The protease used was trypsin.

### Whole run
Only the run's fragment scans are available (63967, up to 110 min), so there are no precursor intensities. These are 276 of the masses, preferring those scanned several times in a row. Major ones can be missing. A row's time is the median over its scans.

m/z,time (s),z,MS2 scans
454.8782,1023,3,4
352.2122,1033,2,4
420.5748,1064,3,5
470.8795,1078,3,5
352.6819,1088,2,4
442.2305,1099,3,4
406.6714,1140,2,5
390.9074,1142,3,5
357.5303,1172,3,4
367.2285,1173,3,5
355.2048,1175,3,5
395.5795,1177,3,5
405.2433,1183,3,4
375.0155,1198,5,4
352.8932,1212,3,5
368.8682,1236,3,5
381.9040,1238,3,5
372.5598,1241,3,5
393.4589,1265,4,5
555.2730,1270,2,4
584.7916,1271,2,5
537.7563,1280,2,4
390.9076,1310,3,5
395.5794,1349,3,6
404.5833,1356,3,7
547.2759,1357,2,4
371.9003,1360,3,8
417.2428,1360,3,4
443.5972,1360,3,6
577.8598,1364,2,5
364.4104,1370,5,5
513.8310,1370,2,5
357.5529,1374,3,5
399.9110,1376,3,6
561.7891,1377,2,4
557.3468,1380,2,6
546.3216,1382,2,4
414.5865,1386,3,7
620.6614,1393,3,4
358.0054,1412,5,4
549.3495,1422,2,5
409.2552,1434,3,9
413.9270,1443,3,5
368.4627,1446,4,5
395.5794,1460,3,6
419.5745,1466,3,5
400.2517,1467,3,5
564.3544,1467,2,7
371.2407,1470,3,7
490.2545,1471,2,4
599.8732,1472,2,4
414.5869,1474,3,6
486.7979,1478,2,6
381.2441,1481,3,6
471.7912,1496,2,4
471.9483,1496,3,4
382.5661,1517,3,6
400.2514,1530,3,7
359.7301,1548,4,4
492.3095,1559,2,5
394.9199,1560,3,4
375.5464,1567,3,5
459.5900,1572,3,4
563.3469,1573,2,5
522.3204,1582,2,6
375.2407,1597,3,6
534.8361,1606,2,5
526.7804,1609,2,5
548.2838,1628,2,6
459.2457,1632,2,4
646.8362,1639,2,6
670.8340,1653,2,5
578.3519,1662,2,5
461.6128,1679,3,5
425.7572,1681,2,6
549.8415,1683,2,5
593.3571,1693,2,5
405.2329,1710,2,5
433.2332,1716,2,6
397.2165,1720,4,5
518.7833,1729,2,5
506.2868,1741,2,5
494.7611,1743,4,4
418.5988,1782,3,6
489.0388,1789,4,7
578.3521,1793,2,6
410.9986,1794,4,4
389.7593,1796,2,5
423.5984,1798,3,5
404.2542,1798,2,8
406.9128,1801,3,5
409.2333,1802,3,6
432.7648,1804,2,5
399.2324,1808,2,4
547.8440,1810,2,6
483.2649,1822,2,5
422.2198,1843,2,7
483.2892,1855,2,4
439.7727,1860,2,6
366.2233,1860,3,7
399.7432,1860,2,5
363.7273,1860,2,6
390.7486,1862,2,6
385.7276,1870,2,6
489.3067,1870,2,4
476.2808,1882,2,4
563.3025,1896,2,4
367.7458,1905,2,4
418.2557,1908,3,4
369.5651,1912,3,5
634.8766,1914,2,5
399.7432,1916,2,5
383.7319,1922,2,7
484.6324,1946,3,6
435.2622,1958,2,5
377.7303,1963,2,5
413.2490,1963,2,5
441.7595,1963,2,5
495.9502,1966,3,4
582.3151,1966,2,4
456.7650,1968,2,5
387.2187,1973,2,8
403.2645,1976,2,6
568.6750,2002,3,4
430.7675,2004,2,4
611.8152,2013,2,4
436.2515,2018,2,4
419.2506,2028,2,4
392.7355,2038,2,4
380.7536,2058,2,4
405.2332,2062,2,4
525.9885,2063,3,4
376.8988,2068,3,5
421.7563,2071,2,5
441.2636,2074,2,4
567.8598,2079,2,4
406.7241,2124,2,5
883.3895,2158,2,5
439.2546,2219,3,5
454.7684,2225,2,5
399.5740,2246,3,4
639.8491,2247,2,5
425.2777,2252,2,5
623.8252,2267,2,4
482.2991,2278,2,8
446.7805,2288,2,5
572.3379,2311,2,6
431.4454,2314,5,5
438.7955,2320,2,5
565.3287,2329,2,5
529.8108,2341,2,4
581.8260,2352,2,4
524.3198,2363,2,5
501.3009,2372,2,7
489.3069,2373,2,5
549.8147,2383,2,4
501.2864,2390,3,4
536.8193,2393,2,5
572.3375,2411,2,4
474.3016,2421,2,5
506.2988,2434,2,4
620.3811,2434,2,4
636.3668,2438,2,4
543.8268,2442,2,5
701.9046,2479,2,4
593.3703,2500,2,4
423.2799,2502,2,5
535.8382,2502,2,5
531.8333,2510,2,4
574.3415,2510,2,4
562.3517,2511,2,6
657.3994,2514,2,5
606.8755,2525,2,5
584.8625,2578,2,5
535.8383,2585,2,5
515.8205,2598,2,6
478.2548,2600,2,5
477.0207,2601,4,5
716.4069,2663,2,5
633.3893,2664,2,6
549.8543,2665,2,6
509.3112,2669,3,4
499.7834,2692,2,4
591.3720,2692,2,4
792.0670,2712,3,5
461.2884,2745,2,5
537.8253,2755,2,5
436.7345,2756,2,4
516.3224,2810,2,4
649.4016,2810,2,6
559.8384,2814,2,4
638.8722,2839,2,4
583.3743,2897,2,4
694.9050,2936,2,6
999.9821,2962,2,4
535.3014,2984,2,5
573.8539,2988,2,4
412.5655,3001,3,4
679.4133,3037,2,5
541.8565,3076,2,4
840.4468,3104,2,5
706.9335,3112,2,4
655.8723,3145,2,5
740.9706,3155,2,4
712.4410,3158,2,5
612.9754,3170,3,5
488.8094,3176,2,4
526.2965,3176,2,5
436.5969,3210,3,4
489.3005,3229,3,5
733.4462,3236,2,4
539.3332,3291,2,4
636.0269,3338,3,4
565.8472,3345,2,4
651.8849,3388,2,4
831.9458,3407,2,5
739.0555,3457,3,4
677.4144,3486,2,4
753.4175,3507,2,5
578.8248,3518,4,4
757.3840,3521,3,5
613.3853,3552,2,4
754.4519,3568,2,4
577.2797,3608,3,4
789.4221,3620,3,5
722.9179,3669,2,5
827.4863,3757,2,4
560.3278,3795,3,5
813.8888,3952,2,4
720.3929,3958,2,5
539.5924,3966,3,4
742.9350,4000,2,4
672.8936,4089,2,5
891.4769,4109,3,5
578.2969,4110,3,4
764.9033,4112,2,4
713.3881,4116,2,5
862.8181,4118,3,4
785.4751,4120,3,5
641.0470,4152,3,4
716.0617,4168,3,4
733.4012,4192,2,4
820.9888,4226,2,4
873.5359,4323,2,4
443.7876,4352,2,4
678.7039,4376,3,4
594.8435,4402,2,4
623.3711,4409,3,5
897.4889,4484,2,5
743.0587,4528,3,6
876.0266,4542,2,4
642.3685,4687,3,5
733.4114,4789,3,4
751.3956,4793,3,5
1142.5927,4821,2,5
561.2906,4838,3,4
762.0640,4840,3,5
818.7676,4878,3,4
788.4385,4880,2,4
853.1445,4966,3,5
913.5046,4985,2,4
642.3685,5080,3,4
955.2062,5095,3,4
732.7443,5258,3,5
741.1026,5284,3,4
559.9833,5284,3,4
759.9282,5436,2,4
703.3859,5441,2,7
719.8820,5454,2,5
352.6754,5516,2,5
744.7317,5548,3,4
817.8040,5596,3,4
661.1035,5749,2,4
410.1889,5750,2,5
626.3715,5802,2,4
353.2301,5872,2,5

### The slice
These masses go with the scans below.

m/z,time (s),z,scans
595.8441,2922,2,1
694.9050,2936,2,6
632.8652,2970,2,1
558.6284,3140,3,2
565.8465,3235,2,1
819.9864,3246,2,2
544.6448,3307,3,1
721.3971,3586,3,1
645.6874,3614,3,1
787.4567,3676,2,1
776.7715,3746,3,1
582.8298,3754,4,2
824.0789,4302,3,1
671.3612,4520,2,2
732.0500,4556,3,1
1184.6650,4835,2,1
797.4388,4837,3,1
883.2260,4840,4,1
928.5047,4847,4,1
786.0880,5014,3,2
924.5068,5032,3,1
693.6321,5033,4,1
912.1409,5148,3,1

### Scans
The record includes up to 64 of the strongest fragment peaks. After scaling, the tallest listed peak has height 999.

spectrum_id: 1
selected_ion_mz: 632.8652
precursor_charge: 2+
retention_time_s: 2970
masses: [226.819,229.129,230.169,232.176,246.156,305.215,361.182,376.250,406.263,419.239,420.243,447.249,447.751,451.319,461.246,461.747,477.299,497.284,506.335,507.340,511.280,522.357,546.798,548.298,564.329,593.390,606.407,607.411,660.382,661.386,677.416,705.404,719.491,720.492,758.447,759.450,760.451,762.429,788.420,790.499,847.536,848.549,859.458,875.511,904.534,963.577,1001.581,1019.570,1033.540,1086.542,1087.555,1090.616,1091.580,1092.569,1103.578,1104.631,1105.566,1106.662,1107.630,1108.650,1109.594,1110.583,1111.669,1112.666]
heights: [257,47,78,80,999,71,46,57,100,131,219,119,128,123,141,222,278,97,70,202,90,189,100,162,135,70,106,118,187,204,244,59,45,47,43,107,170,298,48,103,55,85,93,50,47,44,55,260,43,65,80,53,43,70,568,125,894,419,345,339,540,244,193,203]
Top candidate: (tmtpro)-TASLINDAR (confident)
What each peak is: 229.129 (y2-NH3), 246.156 (y2), 305.215 (cleaved tag), 361.182 (y3), 406.263 (b1), 477.299 (b2), 564.329 (b3), 677.416 (b4), 788.420 (y7), 790.499 (b5), 859.458 (y8), 904.534 (b6), 1019.570 (b7), 1090.616 (b8)

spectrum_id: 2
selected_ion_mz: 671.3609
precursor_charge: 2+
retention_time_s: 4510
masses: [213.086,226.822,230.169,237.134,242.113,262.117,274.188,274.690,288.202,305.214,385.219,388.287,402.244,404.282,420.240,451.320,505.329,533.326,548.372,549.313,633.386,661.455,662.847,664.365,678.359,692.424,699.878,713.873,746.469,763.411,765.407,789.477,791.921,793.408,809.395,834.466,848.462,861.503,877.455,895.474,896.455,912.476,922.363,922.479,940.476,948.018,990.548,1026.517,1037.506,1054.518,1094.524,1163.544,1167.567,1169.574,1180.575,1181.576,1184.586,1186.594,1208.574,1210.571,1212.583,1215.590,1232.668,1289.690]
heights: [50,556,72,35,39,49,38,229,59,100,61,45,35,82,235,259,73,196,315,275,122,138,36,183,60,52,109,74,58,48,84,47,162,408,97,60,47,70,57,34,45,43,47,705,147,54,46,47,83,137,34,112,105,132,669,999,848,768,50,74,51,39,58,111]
Top candidate: (tmtpro)-DIMEFNLR (confident)
What each peak is: 288.202 (y2), 305.214 (cleaved tag), 385.219 (y3-NH3), 402.244 (y3), 420.240 (b1), 505.329 (a2), 533.326 (b2), 549.313 (y4), 662.847 (p-NH3++), 664.365 (b3), 678.359 (y5), 765.407 (a4), 793.408 (b4), 809.395 (y6), 912.476 (a5), 922.479 (y7), 940.476 (b5), 1026.517 (a6), 1054.518 (b6)
Likely also present: (tmtpro)-VTQLDEELGHVGLAQPGSPK(tmtpro)/4 at m/z 671.63, with 451.320 (y1), 548.372 (y2), 633.386 (b3), 692.424 (y4), 746.469 (b4), 789.477 (y5), 861.503 (b5), 990.548 (b6), 1232.668 (b8), 1289.690 (b9)

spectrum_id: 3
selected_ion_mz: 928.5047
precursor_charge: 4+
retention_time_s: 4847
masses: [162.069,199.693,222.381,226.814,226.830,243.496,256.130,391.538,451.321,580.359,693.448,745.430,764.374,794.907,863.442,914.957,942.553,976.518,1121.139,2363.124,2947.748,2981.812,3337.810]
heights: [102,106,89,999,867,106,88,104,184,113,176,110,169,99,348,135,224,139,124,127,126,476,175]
Top candidate: (tmtpro)-DGSEAVLYETTSGNVSEIK(tmtpro)GPAGFIEK(tmtpro) (probable)
What each peak is: 451.321 (y1), 580.359 (y2), 693.448 (y3), 764.374 (b5), 863.442 (b6), 942.553 (y12++), 976.518 (b7), 1121.139 (y16++)

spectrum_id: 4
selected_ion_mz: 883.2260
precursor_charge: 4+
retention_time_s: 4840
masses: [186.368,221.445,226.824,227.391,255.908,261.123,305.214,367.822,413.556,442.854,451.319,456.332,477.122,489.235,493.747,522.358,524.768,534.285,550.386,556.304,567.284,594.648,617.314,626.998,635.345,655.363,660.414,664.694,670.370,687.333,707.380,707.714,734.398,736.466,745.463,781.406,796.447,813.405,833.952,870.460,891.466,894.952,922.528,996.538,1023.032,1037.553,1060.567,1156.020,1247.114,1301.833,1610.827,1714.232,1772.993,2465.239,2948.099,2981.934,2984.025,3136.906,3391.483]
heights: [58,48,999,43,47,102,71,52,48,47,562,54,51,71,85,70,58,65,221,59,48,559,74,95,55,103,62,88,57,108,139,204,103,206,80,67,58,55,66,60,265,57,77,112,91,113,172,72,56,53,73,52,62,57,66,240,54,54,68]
Top candidate: (tmtpro)-NDTVHDFTK(tmtpro)DPIQPYIDGEWVK(tmtpro) (confident)
What each peak is: 261.123 (int PY), 305.214 (cleaved tag), 451.319 (y1), 489.235 (int PYID), 493.747 (b6++), 534.285 (b2), 550.386 (y2), 556.304 (b9+++), 567.284 (b7++), 594.648 (b10+++), 617.314 (b3-H2O), 626.998 (b11+++), 664.694 (b12+++), 707.380 (b13+++), 707.714 (b13+++ isotope), 734.398 (b4), 736.466 (y3), 796.447 (int DFTK(tmtpro)), 833.952 (b9++), 891.466 (b10++), 922.528 (y5), 996.538 (b12++), 1037.553 (y6), 1060.567 (b13++)

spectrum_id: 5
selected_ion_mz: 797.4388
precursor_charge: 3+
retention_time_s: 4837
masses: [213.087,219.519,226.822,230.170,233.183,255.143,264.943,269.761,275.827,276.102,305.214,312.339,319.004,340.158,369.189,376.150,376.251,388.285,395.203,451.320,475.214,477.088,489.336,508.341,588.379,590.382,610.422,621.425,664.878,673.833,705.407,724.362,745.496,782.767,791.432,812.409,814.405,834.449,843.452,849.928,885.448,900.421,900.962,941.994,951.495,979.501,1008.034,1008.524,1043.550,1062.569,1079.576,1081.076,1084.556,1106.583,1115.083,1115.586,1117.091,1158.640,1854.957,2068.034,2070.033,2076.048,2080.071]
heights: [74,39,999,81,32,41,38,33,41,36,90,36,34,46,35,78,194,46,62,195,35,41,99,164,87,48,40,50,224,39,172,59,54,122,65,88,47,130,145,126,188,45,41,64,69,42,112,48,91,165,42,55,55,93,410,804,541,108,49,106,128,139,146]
Top candidate: no peptide assigned

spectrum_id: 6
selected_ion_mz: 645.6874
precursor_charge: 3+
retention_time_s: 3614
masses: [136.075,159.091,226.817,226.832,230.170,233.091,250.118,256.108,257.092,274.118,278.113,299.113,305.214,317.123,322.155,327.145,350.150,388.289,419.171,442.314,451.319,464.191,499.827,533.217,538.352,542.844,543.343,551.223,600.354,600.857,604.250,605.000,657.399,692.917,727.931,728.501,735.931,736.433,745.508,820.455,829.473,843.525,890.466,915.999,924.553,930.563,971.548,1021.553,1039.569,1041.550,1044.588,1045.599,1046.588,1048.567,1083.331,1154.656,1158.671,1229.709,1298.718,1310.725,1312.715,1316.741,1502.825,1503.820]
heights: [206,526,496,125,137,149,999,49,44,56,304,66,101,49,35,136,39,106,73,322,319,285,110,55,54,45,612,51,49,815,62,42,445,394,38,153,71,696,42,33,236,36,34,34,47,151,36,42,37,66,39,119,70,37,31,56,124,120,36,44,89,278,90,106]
Top candidate: NYWSALDSDK(tmtpro)K(tmtpro) (confident)
What each peak is: 136.075 (immonium Y), 159.091 (immonium W), 250.118 (a2), 256.108 (int WS-H2O), 274.118 (int WS), 278.113 (b2), 305.214 (cleaved tag), 322.155 (int YW-CO), 350.150 (int YW), 442.314 (y2++), 451.319 (y1), 464.191 (b3), 499.827 (y3++), 533.217 (b4-H2O), 543.343 (y4++), 551.223 (b4), 600.857 (y5++), 604.250 (b5-H2O), 657.399 (y6++), 692.917 (y7++), 736.433 (y8++), 829.473 (y9++)

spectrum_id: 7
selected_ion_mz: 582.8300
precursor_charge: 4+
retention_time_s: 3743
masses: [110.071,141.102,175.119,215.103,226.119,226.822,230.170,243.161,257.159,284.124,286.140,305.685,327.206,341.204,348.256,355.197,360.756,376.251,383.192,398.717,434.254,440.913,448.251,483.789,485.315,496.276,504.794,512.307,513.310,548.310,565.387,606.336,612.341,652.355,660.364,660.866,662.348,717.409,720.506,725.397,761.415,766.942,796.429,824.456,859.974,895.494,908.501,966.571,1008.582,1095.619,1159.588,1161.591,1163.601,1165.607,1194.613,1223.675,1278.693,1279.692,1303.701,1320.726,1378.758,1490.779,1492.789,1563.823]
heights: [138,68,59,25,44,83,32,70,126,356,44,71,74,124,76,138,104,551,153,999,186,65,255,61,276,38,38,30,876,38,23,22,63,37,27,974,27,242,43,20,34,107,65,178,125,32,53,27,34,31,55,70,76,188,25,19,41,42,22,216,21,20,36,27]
Top candidate: (tmtpro)-AHPADVLPQEMDK(tmtpro)LR (confident)
What each peak is: 110.071 (immonium H), 175.119 (y1), 215.103 (int DV), 226.119 (int PQ), 257.159 (b2++), 284.124 (int PAD), 286.140 (int ADV), 305.685 (b3++), 341.204 (b4++), 348.256 (a1), 360.756 (y3++), 376.251 (b1), 383.192 (int PADV), 398.717 (b5++), 440.913 (y8+++), 448.251 (b6++), 483.789 (y5++), 485.315 (a2), 496.276 (int PADVL), 504.794 (b7++), 513.310 (b2), 548.310 (y6++), 612.341 (y7++), 652.355 (y8-NH3++), 660.866 (y8++), 717.409 (y9++), 720.506 (y3), 766.942 (y10++), 796.429 (b5), 824.456 (y11++), 859.974 (y12++), 895.494 (b6), 908.501 (y13++), 966.571 (y5), 1008.582 (b7), 1095.619 (y6), 1223.675 (y7), 1303.701 (y8-NH3), 1320.726 (y8)

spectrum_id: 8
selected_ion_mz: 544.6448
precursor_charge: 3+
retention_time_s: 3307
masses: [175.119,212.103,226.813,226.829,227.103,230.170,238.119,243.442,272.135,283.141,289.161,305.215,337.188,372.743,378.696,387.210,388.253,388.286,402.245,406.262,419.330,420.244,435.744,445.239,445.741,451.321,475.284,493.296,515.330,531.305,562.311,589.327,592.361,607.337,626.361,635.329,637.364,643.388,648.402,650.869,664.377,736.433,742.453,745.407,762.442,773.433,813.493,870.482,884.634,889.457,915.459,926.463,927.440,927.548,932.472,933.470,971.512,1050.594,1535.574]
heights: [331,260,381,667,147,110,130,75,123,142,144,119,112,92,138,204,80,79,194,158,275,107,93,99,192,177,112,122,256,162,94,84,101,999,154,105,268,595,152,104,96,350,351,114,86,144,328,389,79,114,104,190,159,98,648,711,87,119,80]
Top candidate: (tmtpro)-TSNPNAVQLLNR isolated at M+1 (confident)
What each peak is: 175.119 (y1), 272.135 (y2-NH3), 283.141 (int PNA), 289.161 (y2), 305.215 (cleaved tag), 402.245 (y3), 406.262 (b1), 475.284 (b2-H2O), 493.296 (b2), 515.330 (y4), 589.327 (b3-H2O), 607.337 (b3), 626.361 (y5-NH3), 643.388 (y5), 742.453 (y6), 813.493 (y7), 971.512 (b7-NH3)

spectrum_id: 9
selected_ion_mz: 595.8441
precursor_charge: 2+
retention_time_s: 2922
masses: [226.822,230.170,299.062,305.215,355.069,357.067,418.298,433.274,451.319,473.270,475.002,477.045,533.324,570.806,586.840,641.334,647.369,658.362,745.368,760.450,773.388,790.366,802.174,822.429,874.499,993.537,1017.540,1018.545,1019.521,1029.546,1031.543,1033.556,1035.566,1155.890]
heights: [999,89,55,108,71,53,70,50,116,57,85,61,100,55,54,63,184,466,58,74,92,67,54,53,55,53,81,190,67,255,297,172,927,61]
Top candidate: (tmtpro)-LDNLNAAR (confident)
What each peak is: 305.215 (cleaved tag), 418.298 (b1), 533.324 (b2), 586.840 (p-H2O++), 641.334 (y6-NH3), 647.369 (b3), 658.362 (y6), 760.450 (b4), 773.388 (y7), 874.499 (b5)

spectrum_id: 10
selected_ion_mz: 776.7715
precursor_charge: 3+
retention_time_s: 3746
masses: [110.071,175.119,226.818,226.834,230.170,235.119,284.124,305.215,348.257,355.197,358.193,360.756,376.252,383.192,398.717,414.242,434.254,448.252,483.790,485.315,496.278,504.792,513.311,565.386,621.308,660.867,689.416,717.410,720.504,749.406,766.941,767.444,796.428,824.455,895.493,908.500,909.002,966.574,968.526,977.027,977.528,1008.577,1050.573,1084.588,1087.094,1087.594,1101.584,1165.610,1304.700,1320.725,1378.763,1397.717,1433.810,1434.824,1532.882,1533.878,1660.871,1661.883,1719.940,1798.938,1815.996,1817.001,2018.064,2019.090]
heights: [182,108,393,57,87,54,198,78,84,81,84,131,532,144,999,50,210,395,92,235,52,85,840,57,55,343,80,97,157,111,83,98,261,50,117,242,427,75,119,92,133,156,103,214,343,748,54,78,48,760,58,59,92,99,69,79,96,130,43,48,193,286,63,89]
Same neutral mass as scan 7, in a different charge state and at about the same time. The peaks in common include scan 7's y5, y5++, y8, y8++, y9++, y10++, y11++ and y13++.
Top candidate: (tmtpro)-AHPADVLPQEMDK(tmtpro)LR (confident)
What each peak is: 110.071 (immonium H), 175.119 (y1), 235.119 (int HP), 284.124 (int PAD), 305.215 (cleaved tag), 348.257 (a1), 360.756 (y3++), 376.252 (b1), 383.192 (int PADV), 398.717 (b5++), 448.252 (b6++), 483.790 (y5++), 485.315 (a2), 496.278 (int PADVL), 504.792 (b7++), 513.311 (b2), 660.867 (y8++), 717.410 (y9++), 720.504 (y3), 766.941 (y10++), 767.444 (y10++ isotope), 796.428 (b5), 824.455 (y11++), 895.493 (b6), 908.500 (y13++), 909.002 (y13++ isotope), 966.574 (y5), 968.526 (y14-NH3++), 977.027 (y14++), 977.528 (y14++ isotope), 1008.577 (b7), 1320.725 (y8), 1433.810 (y9), 1434.824 (y9 isotope), 1532.882 (y10), 1533.878 (y10 isotope), 1815.996 (y13), 1817.001 (y13 isotope)

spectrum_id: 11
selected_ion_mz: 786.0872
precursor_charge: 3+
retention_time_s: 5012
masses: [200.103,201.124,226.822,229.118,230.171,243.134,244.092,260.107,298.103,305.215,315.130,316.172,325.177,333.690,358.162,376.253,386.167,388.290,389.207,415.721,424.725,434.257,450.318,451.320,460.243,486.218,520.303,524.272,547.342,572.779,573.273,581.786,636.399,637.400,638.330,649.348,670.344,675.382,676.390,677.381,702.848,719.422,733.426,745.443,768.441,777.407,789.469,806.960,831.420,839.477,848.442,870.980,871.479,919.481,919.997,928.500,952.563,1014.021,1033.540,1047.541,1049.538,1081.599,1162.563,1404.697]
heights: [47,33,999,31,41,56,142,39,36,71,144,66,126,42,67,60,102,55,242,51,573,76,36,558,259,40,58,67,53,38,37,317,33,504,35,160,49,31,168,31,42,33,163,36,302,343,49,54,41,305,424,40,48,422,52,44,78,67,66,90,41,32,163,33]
Top candidate: (tmtpro)-AGSEQAAQDLEIAMWK(tmtpro) (confident)
What each peak is: 200.103 (int QA), 201.124 (int DL-CO), 229.118 (int DL), 243.134 (int LE), 244.092 (int QD), 305.215 (cleaved tag), 315.130 (int AQD), 316.172 (int IAM), 358.162 (int DLE), 376.253 (b1), 386.167 (int AAQD), 451.320 (y1), 486.218 (int QDLE), 520.303 (b3), 637.400 (y2), 649.348 (b4), 768.441 (y3), 777.407 (b5), 831.420 (b6-NH3), 839.477 (y4), 848.442 (b6), 919.481 (b7), 952.563 (y5), 1047.541 (b8), 1081.599 (y6), 1162.563 (b9), 1404.697 (b11)

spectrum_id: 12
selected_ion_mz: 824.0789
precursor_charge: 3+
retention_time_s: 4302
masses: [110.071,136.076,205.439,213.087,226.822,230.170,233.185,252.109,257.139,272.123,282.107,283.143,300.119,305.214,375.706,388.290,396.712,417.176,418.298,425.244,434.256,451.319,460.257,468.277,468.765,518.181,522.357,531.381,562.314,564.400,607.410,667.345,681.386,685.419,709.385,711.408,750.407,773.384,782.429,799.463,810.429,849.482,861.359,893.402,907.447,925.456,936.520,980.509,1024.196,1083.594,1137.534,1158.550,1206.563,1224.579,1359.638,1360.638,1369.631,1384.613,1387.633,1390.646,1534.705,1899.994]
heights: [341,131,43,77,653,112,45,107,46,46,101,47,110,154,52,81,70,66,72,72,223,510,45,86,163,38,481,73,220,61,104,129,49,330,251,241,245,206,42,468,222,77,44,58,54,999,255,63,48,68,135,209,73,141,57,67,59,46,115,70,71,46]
Top candidate: (tmtpro)-EGAFTDPDSYFHNYAK(tmtpro) (confident)
What each peak is: 110.071 (immonium H), 136.076 (immonium Y), 213.087 (int DP), 252.109 (int HN), 282.107 (int PDS-H2O), 300.119 (int PDS), 305.214 (cleaved tag), 434.256 (b1), 451.319 (y1), 468.765 (y5++), 522.357 (y2), 562.314 (b3), 667.345 (y8++), 681.386 (a4), 685.419 (y3), 709.385 (b4), 773.384 (y10++), 782.429 (y4-NH3), 799.463 (y4), 810.429 (b5), 893.402 (b13++), 907.447 (b6-H2O), 925.456 (b6), 936.520 (y5), 1083.594 (y6), 1137.534 (b8), 1206.563 (b9-H2O), 1224.579 (b9), 1359.638 (a10), 1360.638 (a10 isotope), 1369.631 (b10-H2O), 1387.633 (b10), 1534.705 (b11)

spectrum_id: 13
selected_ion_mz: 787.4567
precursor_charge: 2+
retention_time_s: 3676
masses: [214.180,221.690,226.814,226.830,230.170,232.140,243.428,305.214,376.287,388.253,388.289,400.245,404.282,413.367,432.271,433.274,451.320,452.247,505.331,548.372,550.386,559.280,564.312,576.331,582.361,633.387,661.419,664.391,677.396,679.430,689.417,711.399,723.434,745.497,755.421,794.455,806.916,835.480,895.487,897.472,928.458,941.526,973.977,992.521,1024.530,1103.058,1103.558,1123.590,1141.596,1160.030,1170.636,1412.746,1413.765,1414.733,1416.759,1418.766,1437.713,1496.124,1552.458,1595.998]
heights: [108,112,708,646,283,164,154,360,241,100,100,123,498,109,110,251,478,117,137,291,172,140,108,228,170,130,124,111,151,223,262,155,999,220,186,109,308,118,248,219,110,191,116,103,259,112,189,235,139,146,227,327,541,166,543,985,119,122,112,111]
Top candidate: (tmtpro)-VTQFDEVK(tmtpro) (confident)
What each peak is: 305.214 (cleaved tag), 376.287 (a1), 404.282 (b1), 451.320 (y1), 505.331 (b2), 550.386 (y2), 633.387 (b3), 661.419 (y3-H2O), 679.430 (y3), 794.455 (y4), 895.487 (b5), 941.526 (y5), 1024.530 (b6), 1123.590 (b7), 1170.636 (y7)
Likely also present: (tmtpro)-QMLGEEMK(tmtpro)/2 at m/z 787.43, with 564.312 (b2), 582.361 (y2), 677.396 (b3), 711.399 (y3), 897.472 (y5), 1141.596 (y7)

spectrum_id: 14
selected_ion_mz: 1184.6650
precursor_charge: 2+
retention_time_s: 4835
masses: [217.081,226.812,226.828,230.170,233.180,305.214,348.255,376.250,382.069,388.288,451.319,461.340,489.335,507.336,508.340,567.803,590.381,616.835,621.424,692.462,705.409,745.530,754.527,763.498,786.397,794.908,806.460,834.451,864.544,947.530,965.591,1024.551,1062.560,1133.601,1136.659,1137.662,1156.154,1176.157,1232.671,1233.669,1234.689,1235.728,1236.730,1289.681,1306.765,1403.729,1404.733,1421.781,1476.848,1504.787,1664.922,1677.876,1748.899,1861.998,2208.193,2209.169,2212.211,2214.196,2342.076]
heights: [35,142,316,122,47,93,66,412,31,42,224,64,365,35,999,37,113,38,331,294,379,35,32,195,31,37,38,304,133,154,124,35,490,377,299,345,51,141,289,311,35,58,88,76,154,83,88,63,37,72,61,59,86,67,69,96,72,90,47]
Top candidate: (tmtpro)-AITDELDAVGNTTAAIGK(tmtpro) (confident)
What each peak is: 217.081 (int TD), 305.214 (cleaved tag), 348.255 (a1), 376.250 (b1), 451.319 (y1), 461.340 (a2), 489.335 (b2), 508.340 (y2), 590.381 (b3), 621.424 (y3), 692.462 (y4), 705.409 (b4), 763.498 (y5), 806.460 (a5), 834.451 (b5), 864.544 (y6), 947.530 (b6), 965.591 (y7), 1062.560 (b7), 1133.601 (b8), 1136.659 (y9), 1137.662 (y9 isotope), 1176.157 (p-NH3++), 1232.671 (b9), 1233.669 (b9 isotope), 1235.728 (y10), 1236.730 (y10 isotope), 1289.681 (b10), 1306.765 (y11), 1403.729 (b11), 1404.733 (b11 isotope), 1421.781 (y12), 1504.787 (b12)

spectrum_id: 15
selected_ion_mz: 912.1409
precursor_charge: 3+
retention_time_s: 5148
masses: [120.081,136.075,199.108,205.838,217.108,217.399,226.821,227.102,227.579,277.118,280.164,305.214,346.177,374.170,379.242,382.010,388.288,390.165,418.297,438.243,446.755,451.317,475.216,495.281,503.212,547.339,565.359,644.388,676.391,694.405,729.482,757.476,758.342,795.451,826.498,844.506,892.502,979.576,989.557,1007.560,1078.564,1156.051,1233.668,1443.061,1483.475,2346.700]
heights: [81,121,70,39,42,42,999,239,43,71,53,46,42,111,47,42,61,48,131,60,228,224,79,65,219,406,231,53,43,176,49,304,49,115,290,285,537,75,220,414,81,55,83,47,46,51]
Top candidate: (tmtpro)-LEPISYPEFEFADPTENK(tmtpro) (confident)
What each peak is: 120.081 (immonium F), 136.075 (immonium Y), 199.108 (int PT), 227.102 (int EP), 277.118 (int EF), 305.214 (cleaved tag), 374.170 (int PEF), 390.165 (int YPE), 418.297 (b1), 438.243 (y5-NH3++), 446.755 (y5++), 451.317 (y1), 503.212 (int PEFE), 547.339 (b2), 565.359 (y2), 644.388 (b3), 676.391 (y3-H2O), 694.405 (y3), 729.482 (a4), 757.476 (b4), 795.451 (y4), 826.498 (b5-H2O), 844.506 (b5), 892.502 (y5), 979.576 (a6), 989.557 (b6-H2O), 1007.560 (b6), 1078.564 (y7), 1233.668 (b8)

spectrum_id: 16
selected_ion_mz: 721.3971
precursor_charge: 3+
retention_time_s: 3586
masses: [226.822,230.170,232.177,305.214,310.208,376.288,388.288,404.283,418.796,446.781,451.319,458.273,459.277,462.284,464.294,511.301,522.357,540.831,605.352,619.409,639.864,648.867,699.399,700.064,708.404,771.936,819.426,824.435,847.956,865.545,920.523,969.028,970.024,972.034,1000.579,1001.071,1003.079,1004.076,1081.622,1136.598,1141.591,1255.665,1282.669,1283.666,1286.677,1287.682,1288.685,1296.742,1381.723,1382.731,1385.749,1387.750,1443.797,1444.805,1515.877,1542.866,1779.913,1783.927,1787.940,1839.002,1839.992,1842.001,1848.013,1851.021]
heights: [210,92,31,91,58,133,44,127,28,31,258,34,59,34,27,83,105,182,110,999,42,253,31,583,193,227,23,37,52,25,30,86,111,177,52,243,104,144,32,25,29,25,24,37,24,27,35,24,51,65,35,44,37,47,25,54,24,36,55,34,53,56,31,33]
Top candidate: (tmtpro)-VM(ox)LQAYDEGRLDK(tmtpro) (probable)
What each peak is: 305.214 (cleaved tag), 376.288 (a1), 404.283 (b1), 446.781 (y5++), 451.319 (y1), 511.301 (y6++), 700.064 (p-CH4SO+++), 1141.591 (b7), 1282.669 (y8-NH3), 1283.666 (y8-NH3 isotope)
Likely also present: (tmtpro)-VK(tmtpro)EDESFVPAK(tmtpro)/3 at m/z 721.09, with 522.357 (y2), 619.409 (y3), 865.545 (y5), 1081.622 (y7), 1443.797 (b7), 1542.866 (b8)

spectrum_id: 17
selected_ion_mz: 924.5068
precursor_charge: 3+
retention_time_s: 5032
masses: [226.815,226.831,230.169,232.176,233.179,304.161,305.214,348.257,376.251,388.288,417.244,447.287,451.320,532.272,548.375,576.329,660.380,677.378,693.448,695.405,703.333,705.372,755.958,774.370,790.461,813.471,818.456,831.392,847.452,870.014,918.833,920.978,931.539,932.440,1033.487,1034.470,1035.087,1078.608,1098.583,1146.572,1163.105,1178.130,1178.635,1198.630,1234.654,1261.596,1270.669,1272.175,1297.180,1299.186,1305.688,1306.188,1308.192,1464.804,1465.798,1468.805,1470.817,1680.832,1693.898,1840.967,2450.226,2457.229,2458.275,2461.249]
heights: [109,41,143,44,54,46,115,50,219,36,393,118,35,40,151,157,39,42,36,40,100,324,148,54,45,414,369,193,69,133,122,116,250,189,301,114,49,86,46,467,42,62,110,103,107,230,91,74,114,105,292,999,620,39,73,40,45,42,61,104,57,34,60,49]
Top candidate: (tmtpro)-AAEELIFK(tmtpro)DITTGAGNDIER (confident)
What each peak is: 304.161 (y2), 305.214 (cleaved tag), 348.257 (a1), 376.251 (b1), 417.244 (y3), 447.287 (b2), 532.272 (y4), 576.329 (b3), 677.378 (a4), 695.405 (int FK(tmtpro)D), 703.333 (y6), 705.372 (b4), 755.958 (b8++), 774.370 (y7), 790.461 (a5), 813.471 (b9++), 818.456 (b5), 831.392 (y8), 847.452 (y13++), 870.014 (b10++), 918.833 (p-NH3+++), 920.978 (y14++), 931.539 (b6), 932.440 (y9), 1033.487 (y10), 1035.087 (b14++), 1078.608 (b7), 1098.583 (y17++), 1146.572 (y11), 1163.105 (y18++), 1178.130 (b17++), 1178.635 (b17++ isotope), 1198.630 (y19++), 1261.596 (y12), 1299.186 (b19++), 1693.898 (y13), 1840.967 (y14)

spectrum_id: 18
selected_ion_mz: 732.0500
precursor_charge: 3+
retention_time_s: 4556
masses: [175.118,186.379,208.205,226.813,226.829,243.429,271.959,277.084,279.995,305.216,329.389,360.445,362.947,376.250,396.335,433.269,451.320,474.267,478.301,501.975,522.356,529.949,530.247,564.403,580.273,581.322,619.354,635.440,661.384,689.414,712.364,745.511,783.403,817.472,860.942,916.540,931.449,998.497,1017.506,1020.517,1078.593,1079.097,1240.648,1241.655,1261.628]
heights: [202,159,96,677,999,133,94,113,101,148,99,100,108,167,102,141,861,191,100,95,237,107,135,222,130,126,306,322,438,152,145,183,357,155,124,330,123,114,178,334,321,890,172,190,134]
Top candidate: (tmtpro)-FEMAM(ox)ELGNSEAIK(tmtpro) (probable)
What each peak is: 305.216 (cleaved tag), 451.320 (y1), 564.403 (y2), 581.322 (b2), 635.440 (y3), 712.364 (b3), 783.403 (b4)

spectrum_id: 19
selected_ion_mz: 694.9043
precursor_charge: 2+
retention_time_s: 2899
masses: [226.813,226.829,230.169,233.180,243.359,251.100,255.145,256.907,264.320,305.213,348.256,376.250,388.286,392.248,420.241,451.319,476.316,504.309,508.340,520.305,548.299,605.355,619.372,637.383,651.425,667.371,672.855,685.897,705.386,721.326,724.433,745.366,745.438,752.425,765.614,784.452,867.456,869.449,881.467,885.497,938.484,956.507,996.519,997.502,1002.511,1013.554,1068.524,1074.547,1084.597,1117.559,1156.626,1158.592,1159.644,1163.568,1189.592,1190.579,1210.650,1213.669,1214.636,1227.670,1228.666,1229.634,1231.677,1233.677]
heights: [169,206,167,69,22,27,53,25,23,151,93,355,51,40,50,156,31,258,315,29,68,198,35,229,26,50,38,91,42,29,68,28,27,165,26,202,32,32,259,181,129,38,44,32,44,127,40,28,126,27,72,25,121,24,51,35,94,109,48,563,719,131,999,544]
Top candidate: (tmtpro)-AQTFEGK(tmtpro) (confident)
What each peak is: 305.213 (cleaved tag), 348.256 (a1), 376.250 (b1), 451.319 (y1), 476.316 (a2), 504.309 (b2), 508.340 (y2), 605.355 (b3), 619.372 (y3-H2O), 637.383 (y3), 685.897 (p-H2O++), 724.433 (a4), 752.425 (b4), 784.452 (y4), 881.467 (b5), 885.497 (y5), 938.484 (b6), 1013.554 (y6)

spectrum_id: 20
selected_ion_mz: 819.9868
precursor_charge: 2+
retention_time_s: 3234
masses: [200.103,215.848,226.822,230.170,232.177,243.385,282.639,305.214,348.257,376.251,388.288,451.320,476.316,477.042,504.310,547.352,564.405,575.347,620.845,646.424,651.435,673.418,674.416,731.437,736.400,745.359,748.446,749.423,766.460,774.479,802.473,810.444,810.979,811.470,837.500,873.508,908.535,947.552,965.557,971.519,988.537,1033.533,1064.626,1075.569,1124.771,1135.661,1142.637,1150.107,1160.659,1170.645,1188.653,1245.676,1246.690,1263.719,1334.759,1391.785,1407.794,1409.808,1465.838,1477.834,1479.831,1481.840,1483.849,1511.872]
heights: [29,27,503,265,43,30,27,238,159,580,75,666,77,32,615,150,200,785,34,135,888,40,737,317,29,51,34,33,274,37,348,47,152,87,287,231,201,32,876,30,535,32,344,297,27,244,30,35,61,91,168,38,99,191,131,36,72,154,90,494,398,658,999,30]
Top candidate: (tmtpro)-AQAVGAADSLK(tmtpro) (confident)
What each peak is: 200.103 (int QA), 305.214 (cleaved tag), 348.257 (a1), 376.251 (b1), 451.320 (y1), 476.316 (a2), 504.310 (b2), 547.352 (a3), 564.405 (y2), 575.347 (b3), 646.424 (a4), 651.435 (y3), 674.416 (b4), 731.437 (b5), 748.446 (y4-H2O), 766.460 (y4), 774.479 (a6), 802.473 (b6), 810.979 (p-H2O++), 811.470 (p-NH3++), 837.500 (y5), 873.508 (b7), 908.535 (y6), 947.552 (y7-H2O), 965.557 (y7), 971.519 (b8-NH3), 988.537 (b8), 1064.626 (y8), 1075.569 (b9), 1135.661 (y9), 1160.659 (a10), 1170.645 (b10-H2O), 1188.653 (b10), 1246.690 (y10-NH3), 1263.719 (y10)

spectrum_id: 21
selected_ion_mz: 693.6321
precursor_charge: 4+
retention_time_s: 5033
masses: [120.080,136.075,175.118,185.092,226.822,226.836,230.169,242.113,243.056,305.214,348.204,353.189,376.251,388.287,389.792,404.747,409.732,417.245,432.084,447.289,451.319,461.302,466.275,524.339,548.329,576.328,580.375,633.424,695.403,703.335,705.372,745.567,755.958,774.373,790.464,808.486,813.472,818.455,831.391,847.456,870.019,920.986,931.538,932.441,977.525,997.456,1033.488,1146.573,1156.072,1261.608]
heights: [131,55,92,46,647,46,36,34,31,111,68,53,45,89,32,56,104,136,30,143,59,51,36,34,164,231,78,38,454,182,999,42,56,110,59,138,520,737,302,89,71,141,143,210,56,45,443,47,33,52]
Same neutral mass as scan 17, at another charge and at about the same time. Shared peaks include that scan's y7, y8, y9, y10, y11, y12, y13++ and y14++.
Top candidate: (tmtpro)-AAEELIFK(tmtpro)DITTGAGNDIER (confident)
What each peak is: 120.080 (immonium F), 175.118 (y1), 305.214 (cleaved tag), 376.251 (b1), 417.245 (y3), 447.289 (b2), 548.329 (a3), 576.328 (b3), 580.375 (int FK(tmtpro)), 695.403 (int FK(tmtpro)D), 703.335 (y6), 705.372 (b4), 755.958 (b8++), 774.373 (y7), 790.464 (a5), 808.486 (int IFK(tmtpro)D), 813.472 (b9++), 818.455 (b5), 831.391 (y8), 847.456 (y13++), 870.019 (b10++), 920.986 (y14++), 931.538 (b6), 932.441 (y9), 977.525 (y15++), 1033.488 (y10), 1146.573 (y11), 1261.608 (y12)

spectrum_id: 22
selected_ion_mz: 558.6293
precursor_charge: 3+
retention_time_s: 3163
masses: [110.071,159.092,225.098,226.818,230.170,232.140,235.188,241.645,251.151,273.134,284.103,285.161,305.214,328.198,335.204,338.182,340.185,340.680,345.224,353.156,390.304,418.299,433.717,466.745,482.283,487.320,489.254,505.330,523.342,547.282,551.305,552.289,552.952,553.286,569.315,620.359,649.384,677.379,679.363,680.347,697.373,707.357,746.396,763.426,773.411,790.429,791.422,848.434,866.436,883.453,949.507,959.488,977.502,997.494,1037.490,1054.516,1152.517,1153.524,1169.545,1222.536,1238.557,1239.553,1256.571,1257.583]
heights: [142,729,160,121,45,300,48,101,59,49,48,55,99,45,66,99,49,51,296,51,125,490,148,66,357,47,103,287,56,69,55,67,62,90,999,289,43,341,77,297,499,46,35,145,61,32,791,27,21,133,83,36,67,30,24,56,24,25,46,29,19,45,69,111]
Top candidate: (tmtpro)-ISN(deam)GNWQSHIGR (confident)
What each peak is: 110.071 (immonium H), 159.092 (immonium W), 225.098 (int SH), 232.140 (y2), 241.645 (y4++), 251.151 (int HI), 285.161 (y5++), 305.214 (cleaved tag), 328.198 (y3-NH3), 338.182 (int SHI), 340.185 (y6-H2O++), 340.680 (y6-NH3++), 345.224 (y3), 353.156 (int QSH), 390.304 (a1), 418.299 (b1), 433.717 (y7-NH3++), 482.283 (y4), 487.320 (b2-H2O), 505.330 (b2), 551.305 (y5-H2O), 552.289 (y5-NH3), 552.952 (p-NH3+++), 553.286 (p-NH3+++ isotope), 569.315 (y5), 620.359 (b3), 649.384 (a4), 677.379 (b4), 679.363 (y6-H2O), 680.347 (y6-NH3), 697.373 (y6), 763.426 (a5), 773.411 (b5-H2O), 791.422 (b5), 883.453 (y7), 949.507 (a6), 959.488 (b6-H2O), 977.502 (b6), 997.494 (y8), 1037.490 (y9-NH3), 1054.516 (y9), 1152.517 (y10-NH3), 1153.524 (y10-NH3 isotope), 1169.545 (y10), 1238.557 (y11-H2O), 1239.553 (y11-NH3), 1256.571 (y11)

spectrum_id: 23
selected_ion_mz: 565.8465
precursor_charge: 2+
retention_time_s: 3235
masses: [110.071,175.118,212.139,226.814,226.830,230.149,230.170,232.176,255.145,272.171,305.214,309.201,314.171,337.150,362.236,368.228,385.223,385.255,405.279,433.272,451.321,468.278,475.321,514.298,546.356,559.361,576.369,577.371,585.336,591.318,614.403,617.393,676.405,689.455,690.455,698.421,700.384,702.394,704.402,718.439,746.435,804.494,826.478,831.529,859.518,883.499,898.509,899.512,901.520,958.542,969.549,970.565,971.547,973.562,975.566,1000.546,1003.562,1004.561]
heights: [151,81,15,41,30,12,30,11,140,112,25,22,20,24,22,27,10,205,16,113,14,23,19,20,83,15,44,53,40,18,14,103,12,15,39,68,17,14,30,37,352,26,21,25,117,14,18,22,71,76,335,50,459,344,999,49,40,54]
Top candidate: (tmtpro)-QLAELPR (confident)
What each peak is: 175.118 (y1), 255.145 (y2-NH3), 272.171 (y2), 305.214 (cleaved tag), 314.171 (int LAE), 368.228 (y3-NH3), 385.255 (y3), 405.279 (a1), 433.272 (b1), 514.298 (y4), 546.356 (b2), 585.336 (y5), 617.393 (b3), 698.421 (y6), 718.439 (a4), 746.435 (b4), 831.529 (a5), 859.518 (b5)

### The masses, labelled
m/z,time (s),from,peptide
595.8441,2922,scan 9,(tmtpro)-LDNLNAAR
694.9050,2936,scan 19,(tmtpro)-AQTFEGK(tmtpro)
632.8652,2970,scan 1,(tmtpro)-TASLINDAR
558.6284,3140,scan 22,(tmtpro)-ISN(deam)GNWQSHIGR
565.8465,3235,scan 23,(tmtpro)-QLAELPR
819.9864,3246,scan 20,(tmtpro)-AQAVGAADSLK(tmtpro)
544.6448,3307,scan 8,(tmtpro)-TSNPNAVQLLNR isolated at M+1
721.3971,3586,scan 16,(tmtpro)-VM(ox)LQAYDEGRLDK(tmtpro)
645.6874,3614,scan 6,NYWSALDSDK(tmtpro)K(tmtpro)
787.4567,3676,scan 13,(tmtpro)-VTQFDEVK(tmtpro)
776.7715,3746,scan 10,(tmtpro)-AHPADVLPQEMDK(tmtpro)LR
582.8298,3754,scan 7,(tmtpro)-AHPADVLPQEMDK(tmtpro)LR
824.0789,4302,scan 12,(tmtpro)-EGAFTDPDSYFHNYAK(tmtpro)
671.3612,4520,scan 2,(tmtpro)-DIMEFNLR
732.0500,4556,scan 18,(tmtpro)-FEMAM(ox)ELGNSEAIK(tmtpro)
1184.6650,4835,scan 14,(tmtpro)-AITDELDAVGNTTAAIGK(tmtpro)
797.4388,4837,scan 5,unassigned
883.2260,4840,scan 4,(tmtpro)-NDTVHDFTK(tmtpro)DPIQPYIDGEWVK(tmtpro)
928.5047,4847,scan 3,(tmtpro)-DGSEAVLYETTSGNVSEIK(tmtpro)GPAGFIEK(tmtpro)
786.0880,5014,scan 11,(tmtpro)-AGSEQAAQDLEIAMWK(tmtpro)
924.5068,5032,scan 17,(tmtpro)-AAEELIFK(tmtpro)DITTGAGNDIER
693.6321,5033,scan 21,(tmtpro)-AAEELIFK(tmtpro)DITTGAGNDIER
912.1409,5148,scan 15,(tmtpro)-LEPISYPEFEFADPTENK(tmtpro)